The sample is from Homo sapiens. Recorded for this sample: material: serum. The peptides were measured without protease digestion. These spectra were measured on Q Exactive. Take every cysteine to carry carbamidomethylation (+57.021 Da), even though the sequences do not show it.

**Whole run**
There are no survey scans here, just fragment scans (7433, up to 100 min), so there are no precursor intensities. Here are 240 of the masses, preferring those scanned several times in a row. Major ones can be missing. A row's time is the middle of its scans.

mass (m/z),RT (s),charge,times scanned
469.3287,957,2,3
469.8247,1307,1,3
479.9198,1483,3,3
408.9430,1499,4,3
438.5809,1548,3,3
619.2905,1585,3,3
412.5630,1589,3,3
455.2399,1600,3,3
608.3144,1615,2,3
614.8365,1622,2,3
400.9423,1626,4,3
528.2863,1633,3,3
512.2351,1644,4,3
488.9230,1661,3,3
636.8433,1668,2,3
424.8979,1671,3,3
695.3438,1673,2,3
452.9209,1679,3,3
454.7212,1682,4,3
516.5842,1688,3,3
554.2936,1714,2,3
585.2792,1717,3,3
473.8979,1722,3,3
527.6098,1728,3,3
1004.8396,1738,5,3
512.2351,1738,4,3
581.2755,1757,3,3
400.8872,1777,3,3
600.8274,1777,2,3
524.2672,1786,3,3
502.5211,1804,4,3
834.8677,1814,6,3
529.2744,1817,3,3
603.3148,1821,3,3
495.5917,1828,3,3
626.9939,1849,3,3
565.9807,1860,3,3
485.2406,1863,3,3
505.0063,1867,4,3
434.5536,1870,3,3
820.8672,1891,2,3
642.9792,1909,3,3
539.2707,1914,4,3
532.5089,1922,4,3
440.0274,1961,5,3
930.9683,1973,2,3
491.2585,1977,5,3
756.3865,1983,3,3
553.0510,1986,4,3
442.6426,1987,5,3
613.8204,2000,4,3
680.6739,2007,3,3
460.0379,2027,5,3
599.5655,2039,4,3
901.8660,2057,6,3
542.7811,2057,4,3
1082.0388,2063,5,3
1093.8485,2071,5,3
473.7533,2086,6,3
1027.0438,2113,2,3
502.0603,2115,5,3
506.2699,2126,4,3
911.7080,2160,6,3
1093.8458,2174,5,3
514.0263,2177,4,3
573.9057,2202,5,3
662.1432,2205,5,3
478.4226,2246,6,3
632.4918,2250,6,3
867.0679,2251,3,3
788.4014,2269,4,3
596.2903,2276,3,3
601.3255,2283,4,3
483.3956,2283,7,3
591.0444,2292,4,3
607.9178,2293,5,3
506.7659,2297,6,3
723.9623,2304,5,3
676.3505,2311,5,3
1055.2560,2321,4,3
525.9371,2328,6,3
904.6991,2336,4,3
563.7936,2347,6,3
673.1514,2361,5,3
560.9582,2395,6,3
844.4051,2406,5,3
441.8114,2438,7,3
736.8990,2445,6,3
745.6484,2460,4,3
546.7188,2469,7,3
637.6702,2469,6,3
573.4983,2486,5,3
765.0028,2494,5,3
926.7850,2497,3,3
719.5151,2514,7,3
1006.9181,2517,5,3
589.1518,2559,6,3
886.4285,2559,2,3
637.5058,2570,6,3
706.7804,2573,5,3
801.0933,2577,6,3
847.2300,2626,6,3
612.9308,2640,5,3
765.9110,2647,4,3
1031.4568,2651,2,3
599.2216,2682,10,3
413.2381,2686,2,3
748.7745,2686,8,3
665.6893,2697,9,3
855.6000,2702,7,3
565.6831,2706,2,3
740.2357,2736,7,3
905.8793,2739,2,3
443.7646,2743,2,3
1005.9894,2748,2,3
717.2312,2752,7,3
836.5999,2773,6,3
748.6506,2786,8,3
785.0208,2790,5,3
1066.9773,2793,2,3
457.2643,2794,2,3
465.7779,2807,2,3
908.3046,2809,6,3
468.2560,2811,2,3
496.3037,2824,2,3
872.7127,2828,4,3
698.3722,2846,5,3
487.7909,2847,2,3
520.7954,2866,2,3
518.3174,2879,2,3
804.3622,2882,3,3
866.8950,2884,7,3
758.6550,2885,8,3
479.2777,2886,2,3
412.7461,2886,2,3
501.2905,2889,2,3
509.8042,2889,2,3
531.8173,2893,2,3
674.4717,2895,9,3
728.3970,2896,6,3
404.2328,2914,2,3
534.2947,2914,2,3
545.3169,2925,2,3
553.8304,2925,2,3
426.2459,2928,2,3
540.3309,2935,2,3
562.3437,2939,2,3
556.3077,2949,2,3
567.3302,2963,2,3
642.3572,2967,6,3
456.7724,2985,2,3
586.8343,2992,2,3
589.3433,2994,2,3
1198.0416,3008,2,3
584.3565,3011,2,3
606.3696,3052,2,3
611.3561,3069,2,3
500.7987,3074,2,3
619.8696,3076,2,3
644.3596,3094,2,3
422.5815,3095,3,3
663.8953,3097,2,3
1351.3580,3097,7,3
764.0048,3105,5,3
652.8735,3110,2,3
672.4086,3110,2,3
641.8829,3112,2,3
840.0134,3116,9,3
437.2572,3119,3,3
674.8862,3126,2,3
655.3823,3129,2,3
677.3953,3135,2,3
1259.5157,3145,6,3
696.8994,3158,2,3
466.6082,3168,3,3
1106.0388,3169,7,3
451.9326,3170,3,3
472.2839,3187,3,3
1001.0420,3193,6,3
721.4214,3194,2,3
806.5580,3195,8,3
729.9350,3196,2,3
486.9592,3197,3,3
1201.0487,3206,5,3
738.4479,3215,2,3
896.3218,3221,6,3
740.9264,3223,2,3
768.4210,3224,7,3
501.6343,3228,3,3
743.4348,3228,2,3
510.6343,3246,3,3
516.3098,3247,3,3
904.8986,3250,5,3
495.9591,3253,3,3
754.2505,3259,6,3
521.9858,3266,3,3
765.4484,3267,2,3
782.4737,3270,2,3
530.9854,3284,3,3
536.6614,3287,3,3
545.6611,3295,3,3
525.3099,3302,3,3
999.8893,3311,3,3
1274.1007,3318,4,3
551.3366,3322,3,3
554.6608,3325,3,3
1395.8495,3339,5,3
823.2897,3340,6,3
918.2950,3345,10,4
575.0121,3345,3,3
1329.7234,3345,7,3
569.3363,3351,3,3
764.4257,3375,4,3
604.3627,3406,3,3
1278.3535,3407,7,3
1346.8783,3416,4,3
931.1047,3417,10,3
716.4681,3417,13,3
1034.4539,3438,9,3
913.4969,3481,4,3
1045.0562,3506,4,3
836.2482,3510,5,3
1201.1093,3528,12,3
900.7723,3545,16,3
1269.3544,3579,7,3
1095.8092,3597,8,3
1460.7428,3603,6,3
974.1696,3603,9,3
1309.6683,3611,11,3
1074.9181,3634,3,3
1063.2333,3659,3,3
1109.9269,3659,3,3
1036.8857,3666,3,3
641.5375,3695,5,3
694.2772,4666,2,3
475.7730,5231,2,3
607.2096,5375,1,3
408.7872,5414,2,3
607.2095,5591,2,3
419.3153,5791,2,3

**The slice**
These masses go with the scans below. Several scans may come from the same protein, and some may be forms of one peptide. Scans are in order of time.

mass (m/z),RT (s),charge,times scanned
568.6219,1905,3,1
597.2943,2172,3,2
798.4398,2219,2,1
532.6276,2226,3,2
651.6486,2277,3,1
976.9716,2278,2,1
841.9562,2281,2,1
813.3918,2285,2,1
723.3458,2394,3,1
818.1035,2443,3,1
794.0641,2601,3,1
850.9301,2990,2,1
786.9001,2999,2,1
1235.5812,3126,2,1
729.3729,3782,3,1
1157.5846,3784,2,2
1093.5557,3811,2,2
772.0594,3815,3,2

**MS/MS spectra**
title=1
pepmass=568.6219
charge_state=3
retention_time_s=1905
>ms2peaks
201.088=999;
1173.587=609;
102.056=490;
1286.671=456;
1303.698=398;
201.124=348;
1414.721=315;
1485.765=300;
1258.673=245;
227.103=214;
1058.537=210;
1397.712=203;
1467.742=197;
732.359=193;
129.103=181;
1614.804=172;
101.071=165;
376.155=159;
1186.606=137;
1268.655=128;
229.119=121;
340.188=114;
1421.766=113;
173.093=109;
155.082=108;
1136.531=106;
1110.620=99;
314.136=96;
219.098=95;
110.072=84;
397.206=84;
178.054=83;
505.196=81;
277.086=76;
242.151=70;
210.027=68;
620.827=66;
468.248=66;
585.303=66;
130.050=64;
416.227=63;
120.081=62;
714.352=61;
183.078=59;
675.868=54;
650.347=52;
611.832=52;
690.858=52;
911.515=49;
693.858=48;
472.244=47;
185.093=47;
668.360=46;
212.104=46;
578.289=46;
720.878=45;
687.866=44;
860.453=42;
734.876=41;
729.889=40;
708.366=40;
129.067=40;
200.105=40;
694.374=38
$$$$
Marked peaks: 219.098: y2; 229.119: b2; 376.155: b3; 505.196: b4; 732.359: b6; 860.453: b7; 1173.587: b10; 1286.671: b11; 1414.721: b12; 1485.765: b13; 1614.804: b14; 201.088: y2-H2O; 668.360: b6-CH4SO; 714.352: b6-H2O; 578.289: b10-H2O 2+; 1268.655: b11-H2O; 1397.712: b12-NH3; 1421.766: b13-CH4SO; 1467.742: b13-H2O; 734.876: b13-NH3 2+; 201.124: a2; 1258.673: a11; 185.093: internal-SP; 200.105: internal-QA; 227.103: internal-PE; 242.151: internal-LQ; 277.086: internal-M(ox)E; 314.136: internal-SPE; 340.188: internal-PEL; 468.248: internal-PELQ; 101.071: imm. Q; 102.056: imm. E
Top hit: DLM(ox)EKVKSPELQAEA
Certainty: very high, 99%
Protein: Apolipoprotein A-II (APOA2, P02652)

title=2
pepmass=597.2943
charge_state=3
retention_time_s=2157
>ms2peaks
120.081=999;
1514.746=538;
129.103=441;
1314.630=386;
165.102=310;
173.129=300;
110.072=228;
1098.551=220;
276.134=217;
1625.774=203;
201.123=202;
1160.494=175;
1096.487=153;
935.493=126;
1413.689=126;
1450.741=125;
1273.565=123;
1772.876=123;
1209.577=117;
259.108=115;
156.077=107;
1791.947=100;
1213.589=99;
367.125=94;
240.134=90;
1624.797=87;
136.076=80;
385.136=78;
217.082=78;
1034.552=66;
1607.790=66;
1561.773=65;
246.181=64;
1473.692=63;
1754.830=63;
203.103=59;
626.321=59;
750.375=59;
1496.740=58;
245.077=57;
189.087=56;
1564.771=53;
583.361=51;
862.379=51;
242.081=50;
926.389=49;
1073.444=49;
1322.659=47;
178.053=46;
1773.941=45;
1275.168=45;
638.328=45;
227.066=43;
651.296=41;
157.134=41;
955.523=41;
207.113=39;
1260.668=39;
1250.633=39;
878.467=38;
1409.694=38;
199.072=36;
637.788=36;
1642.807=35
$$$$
Marked peaks: 246.181: y2; 750.375: y6; 878.467: y7; 935.493: y8; 1098.551: y9; 1213.589: y10; 1314.630: y11; 1413.689: y12; 1514.746: y13; 1642.807: y14; 276.134: b2; 1034.552: y9-CH4SO; 1250.633: y11-CH4SO; 1450.741: y13-CH4SO; 1496.740: y13-H2O; 1624.797: y14-H2O; 1625.774: y14-NH3; 259.108: b2-NH3; 173.129: internal-TV-CO; 189.087: internal-TD-CO; 199.072: internal-TD-H2O; 201.123: internal-TV; 217.082: internal-TD; 120.081: imm. F; 136.076: imm. Y
Top hit: FQTVTDYGKDLM(ox)EKV
Certainty: very high, 99%
Protein: Apolipoprotein A-II (APOA2, P02652)

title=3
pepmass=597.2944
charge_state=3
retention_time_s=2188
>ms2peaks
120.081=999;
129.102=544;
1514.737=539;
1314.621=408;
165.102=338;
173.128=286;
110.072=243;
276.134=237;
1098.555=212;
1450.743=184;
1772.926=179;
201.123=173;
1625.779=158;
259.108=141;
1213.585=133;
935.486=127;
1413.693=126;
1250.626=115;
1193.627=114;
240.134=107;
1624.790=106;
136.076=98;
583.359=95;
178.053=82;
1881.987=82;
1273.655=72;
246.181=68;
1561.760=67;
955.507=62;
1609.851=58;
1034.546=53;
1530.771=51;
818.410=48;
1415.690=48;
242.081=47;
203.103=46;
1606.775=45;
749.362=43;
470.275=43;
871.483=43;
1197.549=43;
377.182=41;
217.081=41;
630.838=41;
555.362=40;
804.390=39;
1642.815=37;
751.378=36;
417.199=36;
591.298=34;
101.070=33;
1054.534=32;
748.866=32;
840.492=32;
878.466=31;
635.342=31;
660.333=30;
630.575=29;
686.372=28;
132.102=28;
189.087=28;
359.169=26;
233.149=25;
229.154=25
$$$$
The same precursor as scan 2. The peaks in common include that scan's y7, y8, y9, y10, y11, y12, y13 and y14.
Marked peaks: 246.181: y2; 635.342: y5; 878.466: y7; 935.486: y8; 1098.555: y9; 1213.585: y10; 1314.621: y11; 1413.693: y12; 1514.737: y13; 1642.815: y14; 276.134: b2; 377.182: b3; 229.154: y2-NH3; 686.372: y6-CH4SO; 871.483: y8-CH4SO; 1034.546: y9-CH4SO; 1250.626: y11-CH4SO; 1450.743: y13-CH4SO; 748.866: y13-H2O 2+; 749.362: y13-NH3 2+; 1624.790: y14-H2O; 1625.779: y14-NH3; 259.108: b2-NH3; 359.169: b3-H2O; 173.128: internal-TV-CO; 189.087: internal-TD-CO; 201.123: internal-TV; 217.081: internal-TD; 417.199: internal-TVTD; 101.070: imm. Q; 120.081: imm. F; 136.076: imm. Y
Top hit: FQTVTDYGKDLM(ox)EKV
Certainty: very high, 99%
Protein: Apolipoprotein A-II (APOA2, P02652)

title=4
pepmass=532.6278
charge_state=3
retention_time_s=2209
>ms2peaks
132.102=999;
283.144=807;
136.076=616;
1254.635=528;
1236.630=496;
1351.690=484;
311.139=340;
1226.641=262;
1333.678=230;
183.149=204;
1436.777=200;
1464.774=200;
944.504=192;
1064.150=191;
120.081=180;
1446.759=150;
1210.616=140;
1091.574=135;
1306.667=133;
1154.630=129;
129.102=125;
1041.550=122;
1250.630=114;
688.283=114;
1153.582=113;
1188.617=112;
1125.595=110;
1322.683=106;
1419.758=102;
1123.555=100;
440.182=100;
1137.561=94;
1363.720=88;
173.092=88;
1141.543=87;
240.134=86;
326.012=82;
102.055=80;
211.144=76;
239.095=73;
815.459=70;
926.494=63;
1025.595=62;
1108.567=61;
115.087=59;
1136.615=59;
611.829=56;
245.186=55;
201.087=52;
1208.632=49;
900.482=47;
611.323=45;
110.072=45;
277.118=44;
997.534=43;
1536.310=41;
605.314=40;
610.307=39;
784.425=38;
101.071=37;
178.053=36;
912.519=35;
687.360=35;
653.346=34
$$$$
Marked peaks: 132.102: y1; 245.186: y2; 311.139: b2; 440.182: b3; 1153.582: b9; 1254.635: b10; 1351.690: b11; 1464.774: b12; 1236.630: b10-H2O; 1333.678: b11-H2O; 1446.759: b12-H2O; 283.144: a2; 1125.595: a9; 1226.641: a10; 1436.777: a12; 183.149: internal-PL-CO; 211.144: internal-PL; 277.118: internal-FE; 101.071: imm. Q; 102.055: imm. E; 120.081: imm. F; 136.076: imm. Y
Top hit: YFEKSKEQLTPLI
Certainty: very high, 99%
Protein: Apolipoprotein A-II (APOA2, P02652)

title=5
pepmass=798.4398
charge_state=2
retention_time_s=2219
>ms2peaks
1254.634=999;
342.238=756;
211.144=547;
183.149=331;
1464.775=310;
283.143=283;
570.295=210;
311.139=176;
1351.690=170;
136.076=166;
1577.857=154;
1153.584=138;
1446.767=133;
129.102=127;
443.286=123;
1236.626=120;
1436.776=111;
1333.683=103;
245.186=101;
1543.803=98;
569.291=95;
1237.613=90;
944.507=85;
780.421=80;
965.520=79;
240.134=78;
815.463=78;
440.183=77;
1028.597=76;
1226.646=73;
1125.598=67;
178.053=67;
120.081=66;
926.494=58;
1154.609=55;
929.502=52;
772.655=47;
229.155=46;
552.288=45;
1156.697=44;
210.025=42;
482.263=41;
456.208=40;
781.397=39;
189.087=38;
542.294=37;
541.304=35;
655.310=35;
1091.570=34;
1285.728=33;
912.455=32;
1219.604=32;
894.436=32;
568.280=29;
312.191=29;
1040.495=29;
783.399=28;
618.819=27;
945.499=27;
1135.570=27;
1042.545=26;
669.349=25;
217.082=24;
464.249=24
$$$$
Same neutral mass as scan 4, at another charge and at about the same time. Recurring here: scan 4's b2, b3, b9, b10, b11, b12 and y2.
Marked peaks: 245.186: y2; 342.238: y3; 443.286: y4; 1028.597: y9; 1156.697: y10; 1285.728: y11; 311.139: b2; 440.183: b3; 568.280: b4; 655.310: b5; 783.399: b6; 912.455: b7; 1040.495: b8; 1153.584: b9; 1254.634: b10; 1351.690: b11; 1464.775: b12; 894.436: b7-H2O; 1135.570: b9-H2O; 1236.626: b10-H2O; 1237.613: b10-NH3; 618.819: b10-H2O 2+; 1333.683: b11-H2O; 1446.767: b12-H2O; 283.143: a2; 1125.598: a9; 1226.646: a10; 1436.776: a12; 183.149: internal-PL-CO; 211.144: internal-PL; 312.191: internal-LTP; 120.081: imm. F; 136.076: imm. Y
Top hit: YFEKSKEQLTPLI
Certainty: very high, 99%
Protein: Apolipoprotein A-II (APOA2, P02652)

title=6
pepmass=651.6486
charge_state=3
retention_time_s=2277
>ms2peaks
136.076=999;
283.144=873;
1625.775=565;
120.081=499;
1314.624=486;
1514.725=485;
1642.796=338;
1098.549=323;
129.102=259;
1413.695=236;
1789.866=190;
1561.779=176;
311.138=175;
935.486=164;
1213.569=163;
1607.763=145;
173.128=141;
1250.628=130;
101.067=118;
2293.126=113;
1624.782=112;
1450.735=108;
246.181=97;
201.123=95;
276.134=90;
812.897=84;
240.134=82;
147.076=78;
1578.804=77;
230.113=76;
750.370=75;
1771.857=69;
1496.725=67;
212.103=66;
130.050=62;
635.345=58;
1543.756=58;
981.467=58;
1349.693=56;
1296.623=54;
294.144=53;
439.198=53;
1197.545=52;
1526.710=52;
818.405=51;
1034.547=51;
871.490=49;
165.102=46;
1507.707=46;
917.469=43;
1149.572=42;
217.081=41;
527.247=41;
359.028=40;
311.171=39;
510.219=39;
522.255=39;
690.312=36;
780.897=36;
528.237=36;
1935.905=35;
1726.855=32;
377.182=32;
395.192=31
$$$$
Relative to scan 3, this peptide measures about 163.06 Da heavier. Shared peaks include scan 3's y2, y5, y8, y9, y10, y11, y12 and y14. Shifted by that mass: scan 3's b2 to 439.198 (b3 here).
Marked peaks: 246.181: y2; 522.255: y4; 635.345: y5; 750.370: y6; 935.486: y8; 1098.549: y9; 1213.569: y10; 1314.624: y11; 1413.695: y12; 1642.796: y14; 1789.866: y15; 311.138: b2; 439.198: b3; 871.490: y8-CH4SO; 917.469: y8-H2O; 1034.547: y9-CH4SO; 1149.572: y10-CH4SO; 1250.628: y11-CH4SO; 1296.623: y11-H2O; 1349.693: y12-CH4SO; 1450.735: y13-CH4SO; 1496.725: y13-H2O; 1578.804: y14-CH4SO; 1624.782: y14-H2O; 1625.775: y14-NH3; 812.897: y14-H2O 2+; 1771.857: y15-H2O; 283.144: a2; 173.128: internal-TV-CO; 201.123: internal-TV; 212.103: internal-QT-H2O; 217.081: internal-TD; 230.113: internal-QT; 276.134: internal-FQ; 377.182: internal-FQT; 120.081: imm. F; 136.076: imm. Y
Top hit: YFQTVTDYGKDLM(ox)EKV
Certainty: very high, 99%
Protein: Apolipoprotein A-II (APOA2, P02652)

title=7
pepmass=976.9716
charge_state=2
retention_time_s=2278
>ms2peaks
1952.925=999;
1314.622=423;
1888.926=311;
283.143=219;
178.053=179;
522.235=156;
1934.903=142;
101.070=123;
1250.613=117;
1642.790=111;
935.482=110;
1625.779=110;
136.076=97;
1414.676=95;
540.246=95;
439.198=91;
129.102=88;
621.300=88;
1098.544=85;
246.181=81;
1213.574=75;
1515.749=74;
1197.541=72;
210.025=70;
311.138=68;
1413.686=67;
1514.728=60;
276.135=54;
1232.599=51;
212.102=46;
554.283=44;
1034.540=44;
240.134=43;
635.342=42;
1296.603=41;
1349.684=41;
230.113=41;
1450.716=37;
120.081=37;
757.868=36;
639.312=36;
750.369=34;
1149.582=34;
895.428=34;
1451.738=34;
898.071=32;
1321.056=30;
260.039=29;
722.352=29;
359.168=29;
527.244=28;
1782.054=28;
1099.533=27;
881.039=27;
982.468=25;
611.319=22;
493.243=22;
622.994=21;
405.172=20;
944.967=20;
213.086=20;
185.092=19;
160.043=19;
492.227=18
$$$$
The same neutral mass as scan 6, at another charge and at about the same time. Shared peaks include scan 6's y5, y6, y8, y9, y10, y11, y12 and y14.
Marked peaks: 246.181: y2; 635.342: y5; 750.369: y6; 935.482: y8; 1098.544: y9; 1213.574: y10; 1314.622: y11; 1413.686: y12; 1514.728: y13; 757.868: y13 2+; 1642.790: y14; 895.428: y15 2+; 311.138: b2; 439.198: b3; 540.246: b4; 639.312: b5; 1149.582: y10-CH4SO; 1296.603: y11-H2O; 1349.684: y12-CH4SO; 1625.779: y14-NH3; 522.235: b4-H2O; 621.300: b5-H2O; 722.352: b6-H2O; 283.143: a2; 611.319: a5; 944.967: parent-CH4SO 2+; 1952.925: parent; 212.102: internal-QT-H2O; 230.113: internal-QT; 276.135: internal-FQ; 101.070: imm. Q; 120.081: imm. F; 136.076: imm. Y
Top hit: YFQTVTDYGKDLM(ox)EKV
Certainty: very high, 99%
Protein: Apolipoprotein A-II (APOA2, P02652)

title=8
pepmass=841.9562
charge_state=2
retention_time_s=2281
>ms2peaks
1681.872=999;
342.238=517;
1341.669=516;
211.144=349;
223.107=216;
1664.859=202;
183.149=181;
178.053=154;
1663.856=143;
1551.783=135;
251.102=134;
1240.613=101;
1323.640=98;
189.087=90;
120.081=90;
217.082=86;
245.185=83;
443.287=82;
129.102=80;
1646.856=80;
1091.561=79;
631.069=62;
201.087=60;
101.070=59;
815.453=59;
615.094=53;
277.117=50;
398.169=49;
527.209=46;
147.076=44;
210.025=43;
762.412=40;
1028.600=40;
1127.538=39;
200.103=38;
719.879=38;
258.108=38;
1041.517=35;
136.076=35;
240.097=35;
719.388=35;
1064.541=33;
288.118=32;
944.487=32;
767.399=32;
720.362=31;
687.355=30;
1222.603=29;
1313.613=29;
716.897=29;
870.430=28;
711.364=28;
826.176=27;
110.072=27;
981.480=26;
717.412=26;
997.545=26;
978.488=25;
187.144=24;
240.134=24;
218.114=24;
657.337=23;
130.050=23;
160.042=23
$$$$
Relative to scan 5, this peptide measures about 87.03 Da heavier. Shared peaks include that scan's y2, y3, y4 and y9. Shifted by that mass: scan 5's b2 to 398.169 (b3 here), b3 to 527.209 (b4 here), b6 to 870.430 (b7 here), b8 to 1127.538 (b9 here), b9 to 1240.613 (b10 here).
Marked peaks: 245.185: y2; 342.238: y3; 443.287: y4; 1028.600: y9; 716.897: y12 2+; 251.102: b2; 398.169: b3; 527.209: b4; 870.430: b7; 1127.538: b9; 1240.613: b10; 1341.669: b11; 1551.783: b13; 981.480: b8-H2O; 1222.603: b10-H2O; 1323.640: b11-H2O; 711.364: b12-NH3 2+; 767.399: b13-H2O 2+; 223.107: a2; 101.070: imm. Q; 120.081: imm. F; 136.076: imm. Y
Top hit: SYFEKSKEQLTPLI
Certainty: very high, 99%
Protein: Apolipoprotein A-II (APOA2, P02652)

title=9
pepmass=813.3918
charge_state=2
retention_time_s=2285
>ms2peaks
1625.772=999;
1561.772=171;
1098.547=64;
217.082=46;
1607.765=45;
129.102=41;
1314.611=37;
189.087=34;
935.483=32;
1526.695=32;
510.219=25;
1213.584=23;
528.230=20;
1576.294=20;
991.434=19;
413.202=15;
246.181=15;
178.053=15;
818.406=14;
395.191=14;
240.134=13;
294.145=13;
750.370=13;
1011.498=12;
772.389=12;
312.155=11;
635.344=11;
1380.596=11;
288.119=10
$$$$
Against scan 2, this peptide measures about 164.09 Da lighter. Recurring here: that scan's y2, y6, y8, y9, y10 and y11.
Marked peaks: 246.181: y2; 635.344: y5; 750.370: y6; 935.483: y8; 1098.547: y9; 1213.584: y10; 1314.611: y11; 312.155: b3; 413.202: b4; 528.230: b5; 991.434: b9; 1380.596: b12; 294.145: b3-H2O; 395.191: b4-H2O; 510.219: b5-H2O; 1625.772: parent
Top hit: (pyro)-QTVTDYGKDLM(ox)EKV
Certainty: very high, 99%
Protein: Apolipoprotein A-II (APOA2, P02652)

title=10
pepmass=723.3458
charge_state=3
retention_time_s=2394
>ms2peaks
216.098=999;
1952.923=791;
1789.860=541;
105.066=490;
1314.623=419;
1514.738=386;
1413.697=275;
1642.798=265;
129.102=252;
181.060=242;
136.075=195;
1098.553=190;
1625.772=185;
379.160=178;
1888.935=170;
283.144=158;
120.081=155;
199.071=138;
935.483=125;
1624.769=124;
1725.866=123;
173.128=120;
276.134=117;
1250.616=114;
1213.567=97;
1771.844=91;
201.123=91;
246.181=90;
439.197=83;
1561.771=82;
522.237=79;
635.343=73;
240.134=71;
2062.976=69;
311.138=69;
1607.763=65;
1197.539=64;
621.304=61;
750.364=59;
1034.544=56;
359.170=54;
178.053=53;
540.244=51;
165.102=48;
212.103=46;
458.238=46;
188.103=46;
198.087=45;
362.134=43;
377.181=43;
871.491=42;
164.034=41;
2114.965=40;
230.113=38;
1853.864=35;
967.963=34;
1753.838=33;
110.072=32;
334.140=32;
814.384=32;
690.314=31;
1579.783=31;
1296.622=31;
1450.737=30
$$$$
Relative to scan 7, this peptide measures about 215.09 Da heavier. Shared peaks include scan 7's y6, y8, y9, y10, y11, y12, y13 and y14.
Marked peaks: 246.181: y2; 635.343: y5; 750.364: y6; 935.483: y8; 1098.553: y9; 1213.567: y10; 1314.623: y11; 1413.697: y12; 1514.738: y13; 1642.798: y14; 1789.860: y15; 1952.923: y16; 216.098: b2; 379.160: b3; 871.491: y8-CH4SO; 1034.544: y9-CH4SO; 1250.616: y11-CH4SO; 1296.622: y11-H2O; 1450.737: y13-CH4SO; 1625.772: y14-NH3; 1725.866: y15-CH4SO; 1771.844: y15-H2O; 1888.935: y16-CH4SO; 967.963: y16-H2O 2+; 2062.976: y17-H2O; 198.087: b2-H2O; 199.071: b2-NH3; 362.134: b3-NH3; 188.103: a2; 173.128: internal-TV-CO; 201.123: internal-TV; 212.103: internal-QT-H2O; 230.113: internal-QT; 276.134: internal-FQ; 283.144: internal-YF-CO; 311.138: internal-YF; 359.170: internal-FQT-H2O; 377.181: internal-FQT; 439.197: internal-QYF; 540.244: internal-YFQT; 120.081: imm. F; 136.075: imm. Y
Top hit: SQYFQTVTDYGKDLM(ox)EKV
Certainty: very high, 99%
Protein: Apolipoprotein A-II (APOA2, P02652)

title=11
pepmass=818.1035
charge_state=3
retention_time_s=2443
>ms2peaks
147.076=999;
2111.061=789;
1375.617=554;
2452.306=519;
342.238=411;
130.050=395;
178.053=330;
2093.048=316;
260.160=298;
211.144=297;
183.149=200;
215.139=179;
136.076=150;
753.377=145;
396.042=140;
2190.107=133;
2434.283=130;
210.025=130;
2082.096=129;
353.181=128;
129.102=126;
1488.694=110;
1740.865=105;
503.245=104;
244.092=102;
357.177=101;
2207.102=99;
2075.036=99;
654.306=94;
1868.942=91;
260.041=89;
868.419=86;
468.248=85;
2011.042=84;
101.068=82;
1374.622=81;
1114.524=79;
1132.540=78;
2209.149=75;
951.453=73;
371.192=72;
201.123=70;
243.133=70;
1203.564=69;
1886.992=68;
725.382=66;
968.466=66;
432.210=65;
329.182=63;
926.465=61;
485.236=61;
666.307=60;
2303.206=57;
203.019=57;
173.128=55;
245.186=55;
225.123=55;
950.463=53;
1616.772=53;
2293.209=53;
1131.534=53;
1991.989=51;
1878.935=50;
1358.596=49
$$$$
Against scan 8, the neutral mass is about 769.39 Da heavier. Shared peaks include that scan's y2 and y3. Shifted by that mass: scan 8's b11 to 2111.061 (b18 here).
Marked peaks: 245.186: y2; 342.238: y3; 2082.096: y18; 243.133: b2; 371.192: b3; 2111.061: b18; 225.123: b2-H2O; 353.181: b3-H2O; 753.377: b7-NH3; 1878.935: b16-H2O; 1991.989: b17-H2O; 2093.048: b18-H2O; 2190.107: b19-H2O; 2303.206: b20-H2O; 215.139: a2; 2452.306: parent; 329.182: internal-EAK; 136.076: imm. Y
Top hit: ELQAEAKSYFEKSKEQLTPLI
Certainty: high, 90%
Protein: Apolipoprotein A-II (APOA2, P02652)

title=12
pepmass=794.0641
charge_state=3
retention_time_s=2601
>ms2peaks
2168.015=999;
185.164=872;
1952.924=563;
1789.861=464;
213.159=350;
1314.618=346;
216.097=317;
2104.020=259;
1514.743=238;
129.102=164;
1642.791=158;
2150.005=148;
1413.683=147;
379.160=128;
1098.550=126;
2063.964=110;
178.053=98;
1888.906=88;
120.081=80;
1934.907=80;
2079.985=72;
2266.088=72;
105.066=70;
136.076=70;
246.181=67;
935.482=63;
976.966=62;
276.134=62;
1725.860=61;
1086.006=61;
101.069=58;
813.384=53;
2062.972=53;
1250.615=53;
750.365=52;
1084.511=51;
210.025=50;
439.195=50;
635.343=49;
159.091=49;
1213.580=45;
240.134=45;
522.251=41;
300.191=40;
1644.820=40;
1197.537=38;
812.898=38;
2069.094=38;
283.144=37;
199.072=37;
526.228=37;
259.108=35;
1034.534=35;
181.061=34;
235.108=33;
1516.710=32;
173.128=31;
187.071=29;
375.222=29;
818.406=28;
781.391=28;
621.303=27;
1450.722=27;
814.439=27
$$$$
Compared with scan 10, this peptide measures about 212.15 Da heavier. Recurring here: scan 10's y9, y10, y11, y12, y13, y14, y15 and y16.
Marked peaks: 246.181: y2; 375.222: y3; 522.251: y4; 635.343: y5; 750.365: y6; 935.482: y8; 1098.550: y9; 1213.580: y10; 1314.618: y11; 1413.683: y12; 1514.743: y13; 1642.791: y14; 1789.861: y15; 1952.924: y16; 976.966: y16 2+; 2168.015: y18; 1084.511: y18 2+; 213.159: b2; 300.191: b3; 1250.615: y11-CH4SO; 812.898: y14-H2O 2+; 813.384: y14-NH3 2+; 1725.860: y15-CH4SO; 1934.907: y16-H2O; 2062.972: y17-H2O; 2063.964: y17-NH3; 2104.020: y18-CH4SO; 2150.005: y18-H2O; 185.164: a2; 216.097: internal-SQ; 276.134: internal-FQ; 379.160: internal-SQY; 439.195: internal-QYF; 526.228: internal-SQYF; 120.081: imm. F; 136.076: imm. Y
Top hit: LVSQYFQTVTDYGKDLM(ox)EKV
Certainty: very high, 99%
Protein: Apolipoprotein A-II (APOA2, P02652)

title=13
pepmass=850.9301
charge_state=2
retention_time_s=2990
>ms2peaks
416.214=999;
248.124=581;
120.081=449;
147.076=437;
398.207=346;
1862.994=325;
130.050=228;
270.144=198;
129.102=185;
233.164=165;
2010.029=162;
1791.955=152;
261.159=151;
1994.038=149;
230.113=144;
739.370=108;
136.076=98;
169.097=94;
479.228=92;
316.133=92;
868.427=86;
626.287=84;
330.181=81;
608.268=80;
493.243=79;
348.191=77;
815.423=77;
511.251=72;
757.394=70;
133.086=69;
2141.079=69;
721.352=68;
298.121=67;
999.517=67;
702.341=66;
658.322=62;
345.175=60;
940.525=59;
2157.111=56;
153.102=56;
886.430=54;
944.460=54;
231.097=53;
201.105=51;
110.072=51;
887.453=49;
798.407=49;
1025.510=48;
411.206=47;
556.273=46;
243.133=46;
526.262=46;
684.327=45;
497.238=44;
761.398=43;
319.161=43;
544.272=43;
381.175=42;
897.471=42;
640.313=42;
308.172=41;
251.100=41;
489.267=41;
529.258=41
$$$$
Marked peaks: 147.076: y1; 248.124: y2; 319.161: y3; 416.214: y4; 544.272: y5; 702.341: y7; 815.423: y8; 944.460: y9; 261.159: b2; 348.191: b3; 511.251: b4; 658.322: b5; 757.394: b6; 886.430: b7; 999.517: b8; 130.050: y1-NH3; 230.113: y2-H2O; 231.097: y2-NH3; 398.207: y4-H2O; 526.262: y5-H2O; 684.327: y7-H2O; 330.181: b3-H2O; 493.243: b4-H2O; 640.313: b5-H2O; 868.427: b7-H2O; 233.164: a2; 169.097: internal-PA; 243.133: internal-EL; 251.100: internal-SY; 270.144: internal-PAT; 489.267: internal-FVEL; 497.238: internal-SYFV; 120.081: imm. F; 136.076: imm. Y
Top hit: FLSYFVELGTQPATQ
Certainty: very high, 99%
Protein: Apolipoprotein A-II (APOA2, P02652)

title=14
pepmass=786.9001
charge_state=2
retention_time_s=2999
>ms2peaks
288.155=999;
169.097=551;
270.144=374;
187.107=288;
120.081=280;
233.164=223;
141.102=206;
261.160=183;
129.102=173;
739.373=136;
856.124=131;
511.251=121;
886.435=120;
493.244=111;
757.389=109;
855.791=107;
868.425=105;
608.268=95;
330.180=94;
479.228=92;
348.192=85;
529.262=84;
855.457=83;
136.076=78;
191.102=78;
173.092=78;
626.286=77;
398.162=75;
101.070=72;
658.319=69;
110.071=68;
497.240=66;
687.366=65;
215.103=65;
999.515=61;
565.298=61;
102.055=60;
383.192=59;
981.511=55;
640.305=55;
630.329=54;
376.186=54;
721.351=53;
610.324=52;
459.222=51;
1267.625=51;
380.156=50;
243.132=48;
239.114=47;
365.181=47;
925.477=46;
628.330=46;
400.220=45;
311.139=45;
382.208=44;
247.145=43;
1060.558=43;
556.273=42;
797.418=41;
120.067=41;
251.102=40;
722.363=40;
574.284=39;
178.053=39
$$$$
Compared with scan 13, the neutral mass is about 128.06 Da lighter. Shared peaks include that scan's b2, b3, b4, b5, b6, b7 and b8. Shifted by that mass: scan 13's y2 to 120.067 (y1 here), y3 to 191.102 (y2 here), y4 to 288.155 (y3 here), y7 to 574.284 (y6 here), y8 to 687.366 (y7 here).
Marked peaks: 120.067: y1; 191.102: y2; 288.155: y3; 574.284: y6; 687.366: y7; 261.160: b2; 348.192: b3; 511.251: b4; 658.319: b5; 757.389: b6; 886.435: b7; 999.515: b8; 102.055: y1-H2O; 173.092: y2-H2O; 270.144: y3-H2O; 556.273: y6-H2O; 330.180: b3-H2O; 493.244: b4-H2O; 640.305: b5-H2O; 739.373: b6-H2O; 868.425: b7-H2O; 981.511: b8-H2O; 1267.625: b11-H2O; 233.164: a2; 630.329: a5; 141.102: internal-PA-CO; 169.097: internal-PA; 243.132: internal-EL; 247.145: internal-FV; 251.102: internal-SY; 311.139: internal-YF; 376.186: internal-FVE; 400.220: internal-LGTQ; 497.240: internal-SYFV; 101.070: imm. Q; 120.081: imm. F; 136.076: imm. Y
Top hit: FLSYFVELGTQPAT
Certainty: very high, 99%
Protein: Apolipoprotein A-II (APOA2, P02652)

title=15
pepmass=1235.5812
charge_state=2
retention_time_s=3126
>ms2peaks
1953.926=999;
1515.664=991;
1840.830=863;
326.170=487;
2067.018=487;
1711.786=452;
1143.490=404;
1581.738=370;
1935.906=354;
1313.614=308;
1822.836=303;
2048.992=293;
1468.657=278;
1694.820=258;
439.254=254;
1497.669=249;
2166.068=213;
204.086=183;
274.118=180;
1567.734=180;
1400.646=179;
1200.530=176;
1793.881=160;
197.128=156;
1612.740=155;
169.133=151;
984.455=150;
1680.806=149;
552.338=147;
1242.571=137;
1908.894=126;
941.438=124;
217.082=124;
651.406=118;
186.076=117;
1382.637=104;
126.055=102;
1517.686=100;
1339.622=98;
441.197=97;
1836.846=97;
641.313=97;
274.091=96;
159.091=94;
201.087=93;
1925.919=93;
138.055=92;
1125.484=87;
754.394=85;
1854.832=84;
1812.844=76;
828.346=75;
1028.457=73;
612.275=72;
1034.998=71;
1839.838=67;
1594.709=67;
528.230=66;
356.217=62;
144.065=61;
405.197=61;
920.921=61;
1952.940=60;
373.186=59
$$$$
Marked peaks: none made
Top hit: unidentified

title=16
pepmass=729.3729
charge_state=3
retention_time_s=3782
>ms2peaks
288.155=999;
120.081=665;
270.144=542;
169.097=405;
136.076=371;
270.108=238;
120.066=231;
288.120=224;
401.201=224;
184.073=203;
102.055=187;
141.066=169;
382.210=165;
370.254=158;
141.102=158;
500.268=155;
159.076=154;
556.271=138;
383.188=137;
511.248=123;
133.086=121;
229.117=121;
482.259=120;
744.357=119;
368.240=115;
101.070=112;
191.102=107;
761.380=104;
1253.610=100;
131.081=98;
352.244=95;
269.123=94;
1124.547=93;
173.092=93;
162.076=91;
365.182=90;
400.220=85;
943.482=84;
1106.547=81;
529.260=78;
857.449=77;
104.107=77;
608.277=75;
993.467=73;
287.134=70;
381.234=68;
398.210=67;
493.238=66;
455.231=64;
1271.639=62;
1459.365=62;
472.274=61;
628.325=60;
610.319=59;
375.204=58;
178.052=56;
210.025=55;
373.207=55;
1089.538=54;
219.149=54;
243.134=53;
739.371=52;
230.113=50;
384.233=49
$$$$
Compared with scan 14, this peptide measures about 613.31 Da heavier. Shared peaks include that scan's y1, y2 and y3. Moved by the same mass: scan 14's b4 to 1124.547 (b10 here), b5 to 1271.639 (b11 here).
Marked peaks: 120.066: y1; 191.102: y2; 288.155: y3; 159.076: b2; 288.120: b3; 401.201: b4; 500.268: b5; 761.380: b7; 1124.547: b10; 1271.639: b11; 102.055: y1-H2O; 173.092: y2-H2O; 270.144: y3-H2O; 398.210: y4-H2O; 556.271: y6-H2O; 141.066: b2-H2O; 270.108: b3-H2O; 383.188: b4-H2O; 482.259: b5-H2O; 744.357: b7-NH3; 857.449: b8-NH3; 943.482: b9-H2O; 1106.547: b10-H2O; 1253.610: b11-H2O; 131.081: a2; 373.207: a4; 472.274: a5; 141.102: internal-PA-CO; 169.097: internal-PA; 229.117: internal-VE; 230.113: internal-TQ; 243.134: internal-EL; 269.123: internal-GTQ-H2O; 287.134: internal-GTQ; 375.204: internal-NFL; 400.220: internal-LGTQ; 101.070: imm. Q; 120.081: imm. F; 136.076: imm. Y
Top hit: GTELVNFLSYFVELGTQPAT
Certainty: very high, 99%
Protein: Apolipoprotein A-II (APOA2, P02652)

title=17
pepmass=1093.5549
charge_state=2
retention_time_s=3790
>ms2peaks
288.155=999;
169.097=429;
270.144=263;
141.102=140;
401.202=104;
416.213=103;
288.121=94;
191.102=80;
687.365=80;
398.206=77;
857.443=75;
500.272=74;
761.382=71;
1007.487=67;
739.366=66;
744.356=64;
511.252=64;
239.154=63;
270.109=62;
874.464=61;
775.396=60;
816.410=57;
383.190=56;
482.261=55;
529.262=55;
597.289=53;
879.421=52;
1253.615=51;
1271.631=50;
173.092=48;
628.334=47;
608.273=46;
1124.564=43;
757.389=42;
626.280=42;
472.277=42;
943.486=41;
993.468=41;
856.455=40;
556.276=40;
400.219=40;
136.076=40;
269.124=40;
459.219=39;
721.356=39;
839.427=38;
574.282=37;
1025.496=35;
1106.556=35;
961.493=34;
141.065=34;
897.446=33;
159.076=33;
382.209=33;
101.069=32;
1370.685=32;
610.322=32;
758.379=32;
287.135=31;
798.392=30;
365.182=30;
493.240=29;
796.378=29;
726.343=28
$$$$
Same neutral mass as scan 16, at another charge and at about the same time. The peaks in common include that scan's b3, b4, b5, b7, b10, b11, y2 and y3.
Marked peaks: 191.102: y2; 288.155: y3; 416.213: y4; 574.282: y6; 687.365: y7; 816.410: y8; 159.076: b2; 288.121: b3; 401.202: b4; 500.272: b5; 761.382: b7; 874.464: b8; 961.493: b9; 1124.564: b10; 1271.631: b11; 1370.685: b12; 173.092: y2-H2O; 270.144: y3-H2O; 398.206: y4-H2O; 556.276: y6-H2O; 798.392: y8-H2O; 141.065: b2-H2O; 270.109: b3-H2O; 383.190: b4-H2O; 482.261: b5-H2O; 597.289: b6-NH3; 744.356: b7-NH3; 856.455: b8-H2O; 857.443: b8-NH3; 943.486: b9-H2O; 1106.556: b10-H2O; 1253.615: b11-H2O; 472.277: a5; 141.102: internal-PA-CO; 169.097: internal-PA; 269.124: internal-GTQ-H2O; 287.135: internal-GTQ; 400.219: internal-LGTQ; 511.252: internal-FLSY; 101.069: imm. Q; 136.076: imm. Y
Top hit: GTELVNFLSYFVELGTQPAT
Certainty: very high, 99%
Protein: Apolipoprotein A-II (APOA2, P02652)

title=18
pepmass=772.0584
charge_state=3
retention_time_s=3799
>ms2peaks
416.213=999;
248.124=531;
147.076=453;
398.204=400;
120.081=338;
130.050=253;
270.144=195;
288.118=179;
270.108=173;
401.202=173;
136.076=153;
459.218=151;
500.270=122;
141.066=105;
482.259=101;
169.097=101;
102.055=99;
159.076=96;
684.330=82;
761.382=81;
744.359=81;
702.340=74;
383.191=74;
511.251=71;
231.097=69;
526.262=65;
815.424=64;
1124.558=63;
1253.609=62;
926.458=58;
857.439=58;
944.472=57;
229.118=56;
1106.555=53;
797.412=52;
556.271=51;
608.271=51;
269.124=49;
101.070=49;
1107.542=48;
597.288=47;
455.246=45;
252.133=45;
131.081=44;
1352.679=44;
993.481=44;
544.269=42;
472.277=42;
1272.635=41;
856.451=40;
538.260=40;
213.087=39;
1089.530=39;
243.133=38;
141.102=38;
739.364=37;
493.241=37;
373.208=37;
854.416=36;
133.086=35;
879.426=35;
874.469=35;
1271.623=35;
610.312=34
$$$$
Relative to scan 16, this peptide measures about 128.06 Da heavier. Shared peaks include scan 16's b2, b3, b4, b5, b7, b10 and b11. Moved by the same mass: scan 16's y1 to 248.124 (y2 here), y3 to 416.213 (y4 here).
Marked peaks: 147.076: y1; 248.124: y2; 416.213: y4; 544.269: y5; 702.340: y7; 815.424: y8; 944.472: y9; 159.076: b2; 288.118: b3; 401.202: b4; 500.270: b5; 761.382: b7; 874.469: b8; 1124.558: b10; 1271.623: b11; 130.050: y1-NH3; 231.097: y2-NH3; 398.204: y4-H2O; 526.262: y5-H2O; 684.330: y7-H2O; 797.412: y8-H2O; 926.458: y9-H2O; 141.066: b2-H2O; 270.108: b3-H2O; 383.191: b4-H2O; 482.259: b5-H2O; 597.288: b6-NH3; 744.359: b7-NH3; 856.451: b8-H2O; 857.439: b8-NH3; 1106.555: b10-H2O; 1107.542: b10-NH3; 1253.609: b11-H2O; 1352.679: b12-H2O; 131.081: a2; 373.208: a4; 472.277: a5; 141.102: internal-PA-CO; 169.097: internal-PA; 229.118: internal-VE; 243.133: internal-EL; 252.133: internal-PAT-H2O; 270.144: internal-PAT; 511.251: internal-FLSY; 101.070: imm. Q; 102.055: imm. E; 120.081: imm. F; 136.076: imm. Y; 1272.635: b11 isotope
Top hit: GTELVNFLSYFVELGTQPATQ
Certainty: very high, 99%
Protein: Apolipoprotein A-II (APOA2, P02652)

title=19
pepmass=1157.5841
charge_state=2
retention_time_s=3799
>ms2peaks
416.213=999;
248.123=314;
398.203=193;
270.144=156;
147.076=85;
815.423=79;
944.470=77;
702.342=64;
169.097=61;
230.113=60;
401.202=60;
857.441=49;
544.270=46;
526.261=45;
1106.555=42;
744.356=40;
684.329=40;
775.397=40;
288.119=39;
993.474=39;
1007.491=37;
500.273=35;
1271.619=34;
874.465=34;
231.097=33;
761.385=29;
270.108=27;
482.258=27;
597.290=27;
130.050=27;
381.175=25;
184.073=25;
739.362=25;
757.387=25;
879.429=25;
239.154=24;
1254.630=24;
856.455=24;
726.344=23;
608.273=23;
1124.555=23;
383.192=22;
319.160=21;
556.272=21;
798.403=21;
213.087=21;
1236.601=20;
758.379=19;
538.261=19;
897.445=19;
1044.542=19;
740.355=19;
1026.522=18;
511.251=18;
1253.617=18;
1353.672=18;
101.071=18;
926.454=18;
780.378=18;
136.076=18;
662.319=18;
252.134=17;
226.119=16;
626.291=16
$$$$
The same neutral mass as scan 18, in a different charge state and at about the same time. Shared peaks include that scan's b11, y1, y2, y4, y5, y7, y8 and y9.
Marked peaks: 147.076: y1; 248.123: y2; 319.160: y3; 416.213: y4; 544.270: y5; 702.342: y7; 815.423: y8; 944.470: y9; 1353.672: y12; 288.119: b3; 401.202: b4; 500.273: b5; 761.385: b7; 874.465: b8; 1124.555: b10; 1271.619: b11; 130.050: y1-NH3; 230.113: y2-H2O; 231.097: y2-NH3; 398.203: y4-H2O; 526.261: y5-H2O; 684.329: y7-H2O; 798.403: y8-NH3; 926.454: y9-H2O; 270.108: b3-H2O; 383.192: b4-H2O; 482.258: b5-H2O; 597.290: b6-NH3; 744.356: b7-NH3; 856.455: b8-H2O; 857.441: b8-NH3; 1106.555: b10-H2O; 1253.617: b11-H2O; 169.097: internal-PA; 226.119: internal-QP; 252.134: internal-PAT-H2O; 270.144: internal-PAT; 511.251: internal-FLSY; 101.071: imm. Q; 136.076: imm. Y; 1254.630: b11-H2O isotope
Top hit: GTELVNFLSYFVELGTQPATQ
Certainty: very high, 99%
Protein: Apolipoprotein A-II (APOA2, P02652)

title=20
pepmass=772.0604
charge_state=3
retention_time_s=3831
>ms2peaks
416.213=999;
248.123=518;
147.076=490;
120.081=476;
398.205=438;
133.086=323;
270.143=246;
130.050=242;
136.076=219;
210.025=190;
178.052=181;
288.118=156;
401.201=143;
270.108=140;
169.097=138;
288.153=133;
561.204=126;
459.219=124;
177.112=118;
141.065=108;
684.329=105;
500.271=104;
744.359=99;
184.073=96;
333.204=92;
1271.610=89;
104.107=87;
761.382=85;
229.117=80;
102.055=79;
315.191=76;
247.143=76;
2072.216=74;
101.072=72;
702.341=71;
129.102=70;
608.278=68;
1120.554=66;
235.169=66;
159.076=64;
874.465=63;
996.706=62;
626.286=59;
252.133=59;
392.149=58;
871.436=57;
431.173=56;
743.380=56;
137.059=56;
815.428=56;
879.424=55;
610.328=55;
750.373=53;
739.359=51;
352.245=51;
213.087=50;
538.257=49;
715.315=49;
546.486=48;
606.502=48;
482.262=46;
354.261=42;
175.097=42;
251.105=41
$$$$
The same neutral mass as scan 19, at another charge. The peaks in common include scan 19's b5, b7, b8, y1, y2, y4, y7 and y8.
Marked peaks: 147.076: y1; 248.123: y2; 416.213: y4; 702.341: y7; 815.428: y8; 159.076: b2; 288.118: b3; 401.201: b4; 500.271: b5; 761.382: b7; 874.465: b8; 130.050: y1-NH3; 398.205: y4-H2O; 684.329: y7-H2O; 141.065: b2-H2O; 270.108: b3-H2O; 482.262: b5-H2O; 744.359: b7-NH3; 169.097: internal-PA; 229.117: internal-VE; 247.143: internal-FV; 252.133: internal-PAT-H2O; 270.143: internal-PAT; 101.072: imm. Q; 102.055: imm. E; 120.081: imm. F; 136.076: imm. Y
Top hit: GTELVNFLSYFVELGTQPATQ
Certainty: very high, 99%
Protein: Apolipoprotein A-II (APOA2, P02652)

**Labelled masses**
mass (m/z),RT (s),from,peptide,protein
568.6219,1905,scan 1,DLM(ox)EKVKSPELQAEA,APOA2
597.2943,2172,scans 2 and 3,FQTVTDYGKDLM(ox)EKV,APOA2
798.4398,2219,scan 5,YFEKSKEQLTPLI,APOA2
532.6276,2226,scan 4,YFEKSKEQLTPLI,APOA2
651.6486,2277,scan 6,YFQTVTDYGKDLM(ox)EKV,APOA2
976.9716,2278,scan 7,YFQTVTDYGKDLM(ox)EKV,APOA2
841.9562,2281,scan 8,SYFEKSKEQLTPLI,APOA2
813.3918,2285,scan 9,(pyro)-QTVTDYGKDLM(ox)EKV,APOA2
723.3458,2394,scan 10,SQYFQTVTDYGKDLM(ox)EKV,APOA2
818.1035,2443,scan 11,ELQAEAKSYFEKSKEQLTPLI,APOA2
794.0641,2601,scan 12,LVSQYFQTVTDYGKDLM(ox)EKV,APOA2
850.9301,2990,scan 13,FLSYFVELGTQPATQ,APOA2
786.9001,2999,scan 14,FLSYFVELGTQPAT,APOA2
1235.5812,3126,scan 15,unlabelled,-
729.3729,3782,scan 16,GTELVNFLSYFVELGTQPAT,APOA2
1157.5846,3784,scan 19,GTELVNFLSYFVELGTQPATQ,APOA2
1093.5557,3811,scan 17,GTELVNFLSYFVELGTQPAT,APOA2
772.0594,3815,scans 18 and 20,GTELVNFLSYFVELGTQPATQ,APOA2

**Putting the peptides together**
- Scans 1, 2, 3, 4, 5, 6, 7, 8, 9, 10, 11, 12, 13, 14, 16, 17, 18, 19 and 20: 13 peptides of Apolipoprotein A-II (APOA2, P02652). These scans cover residues 33-76 and 80-100 of its 100 residues.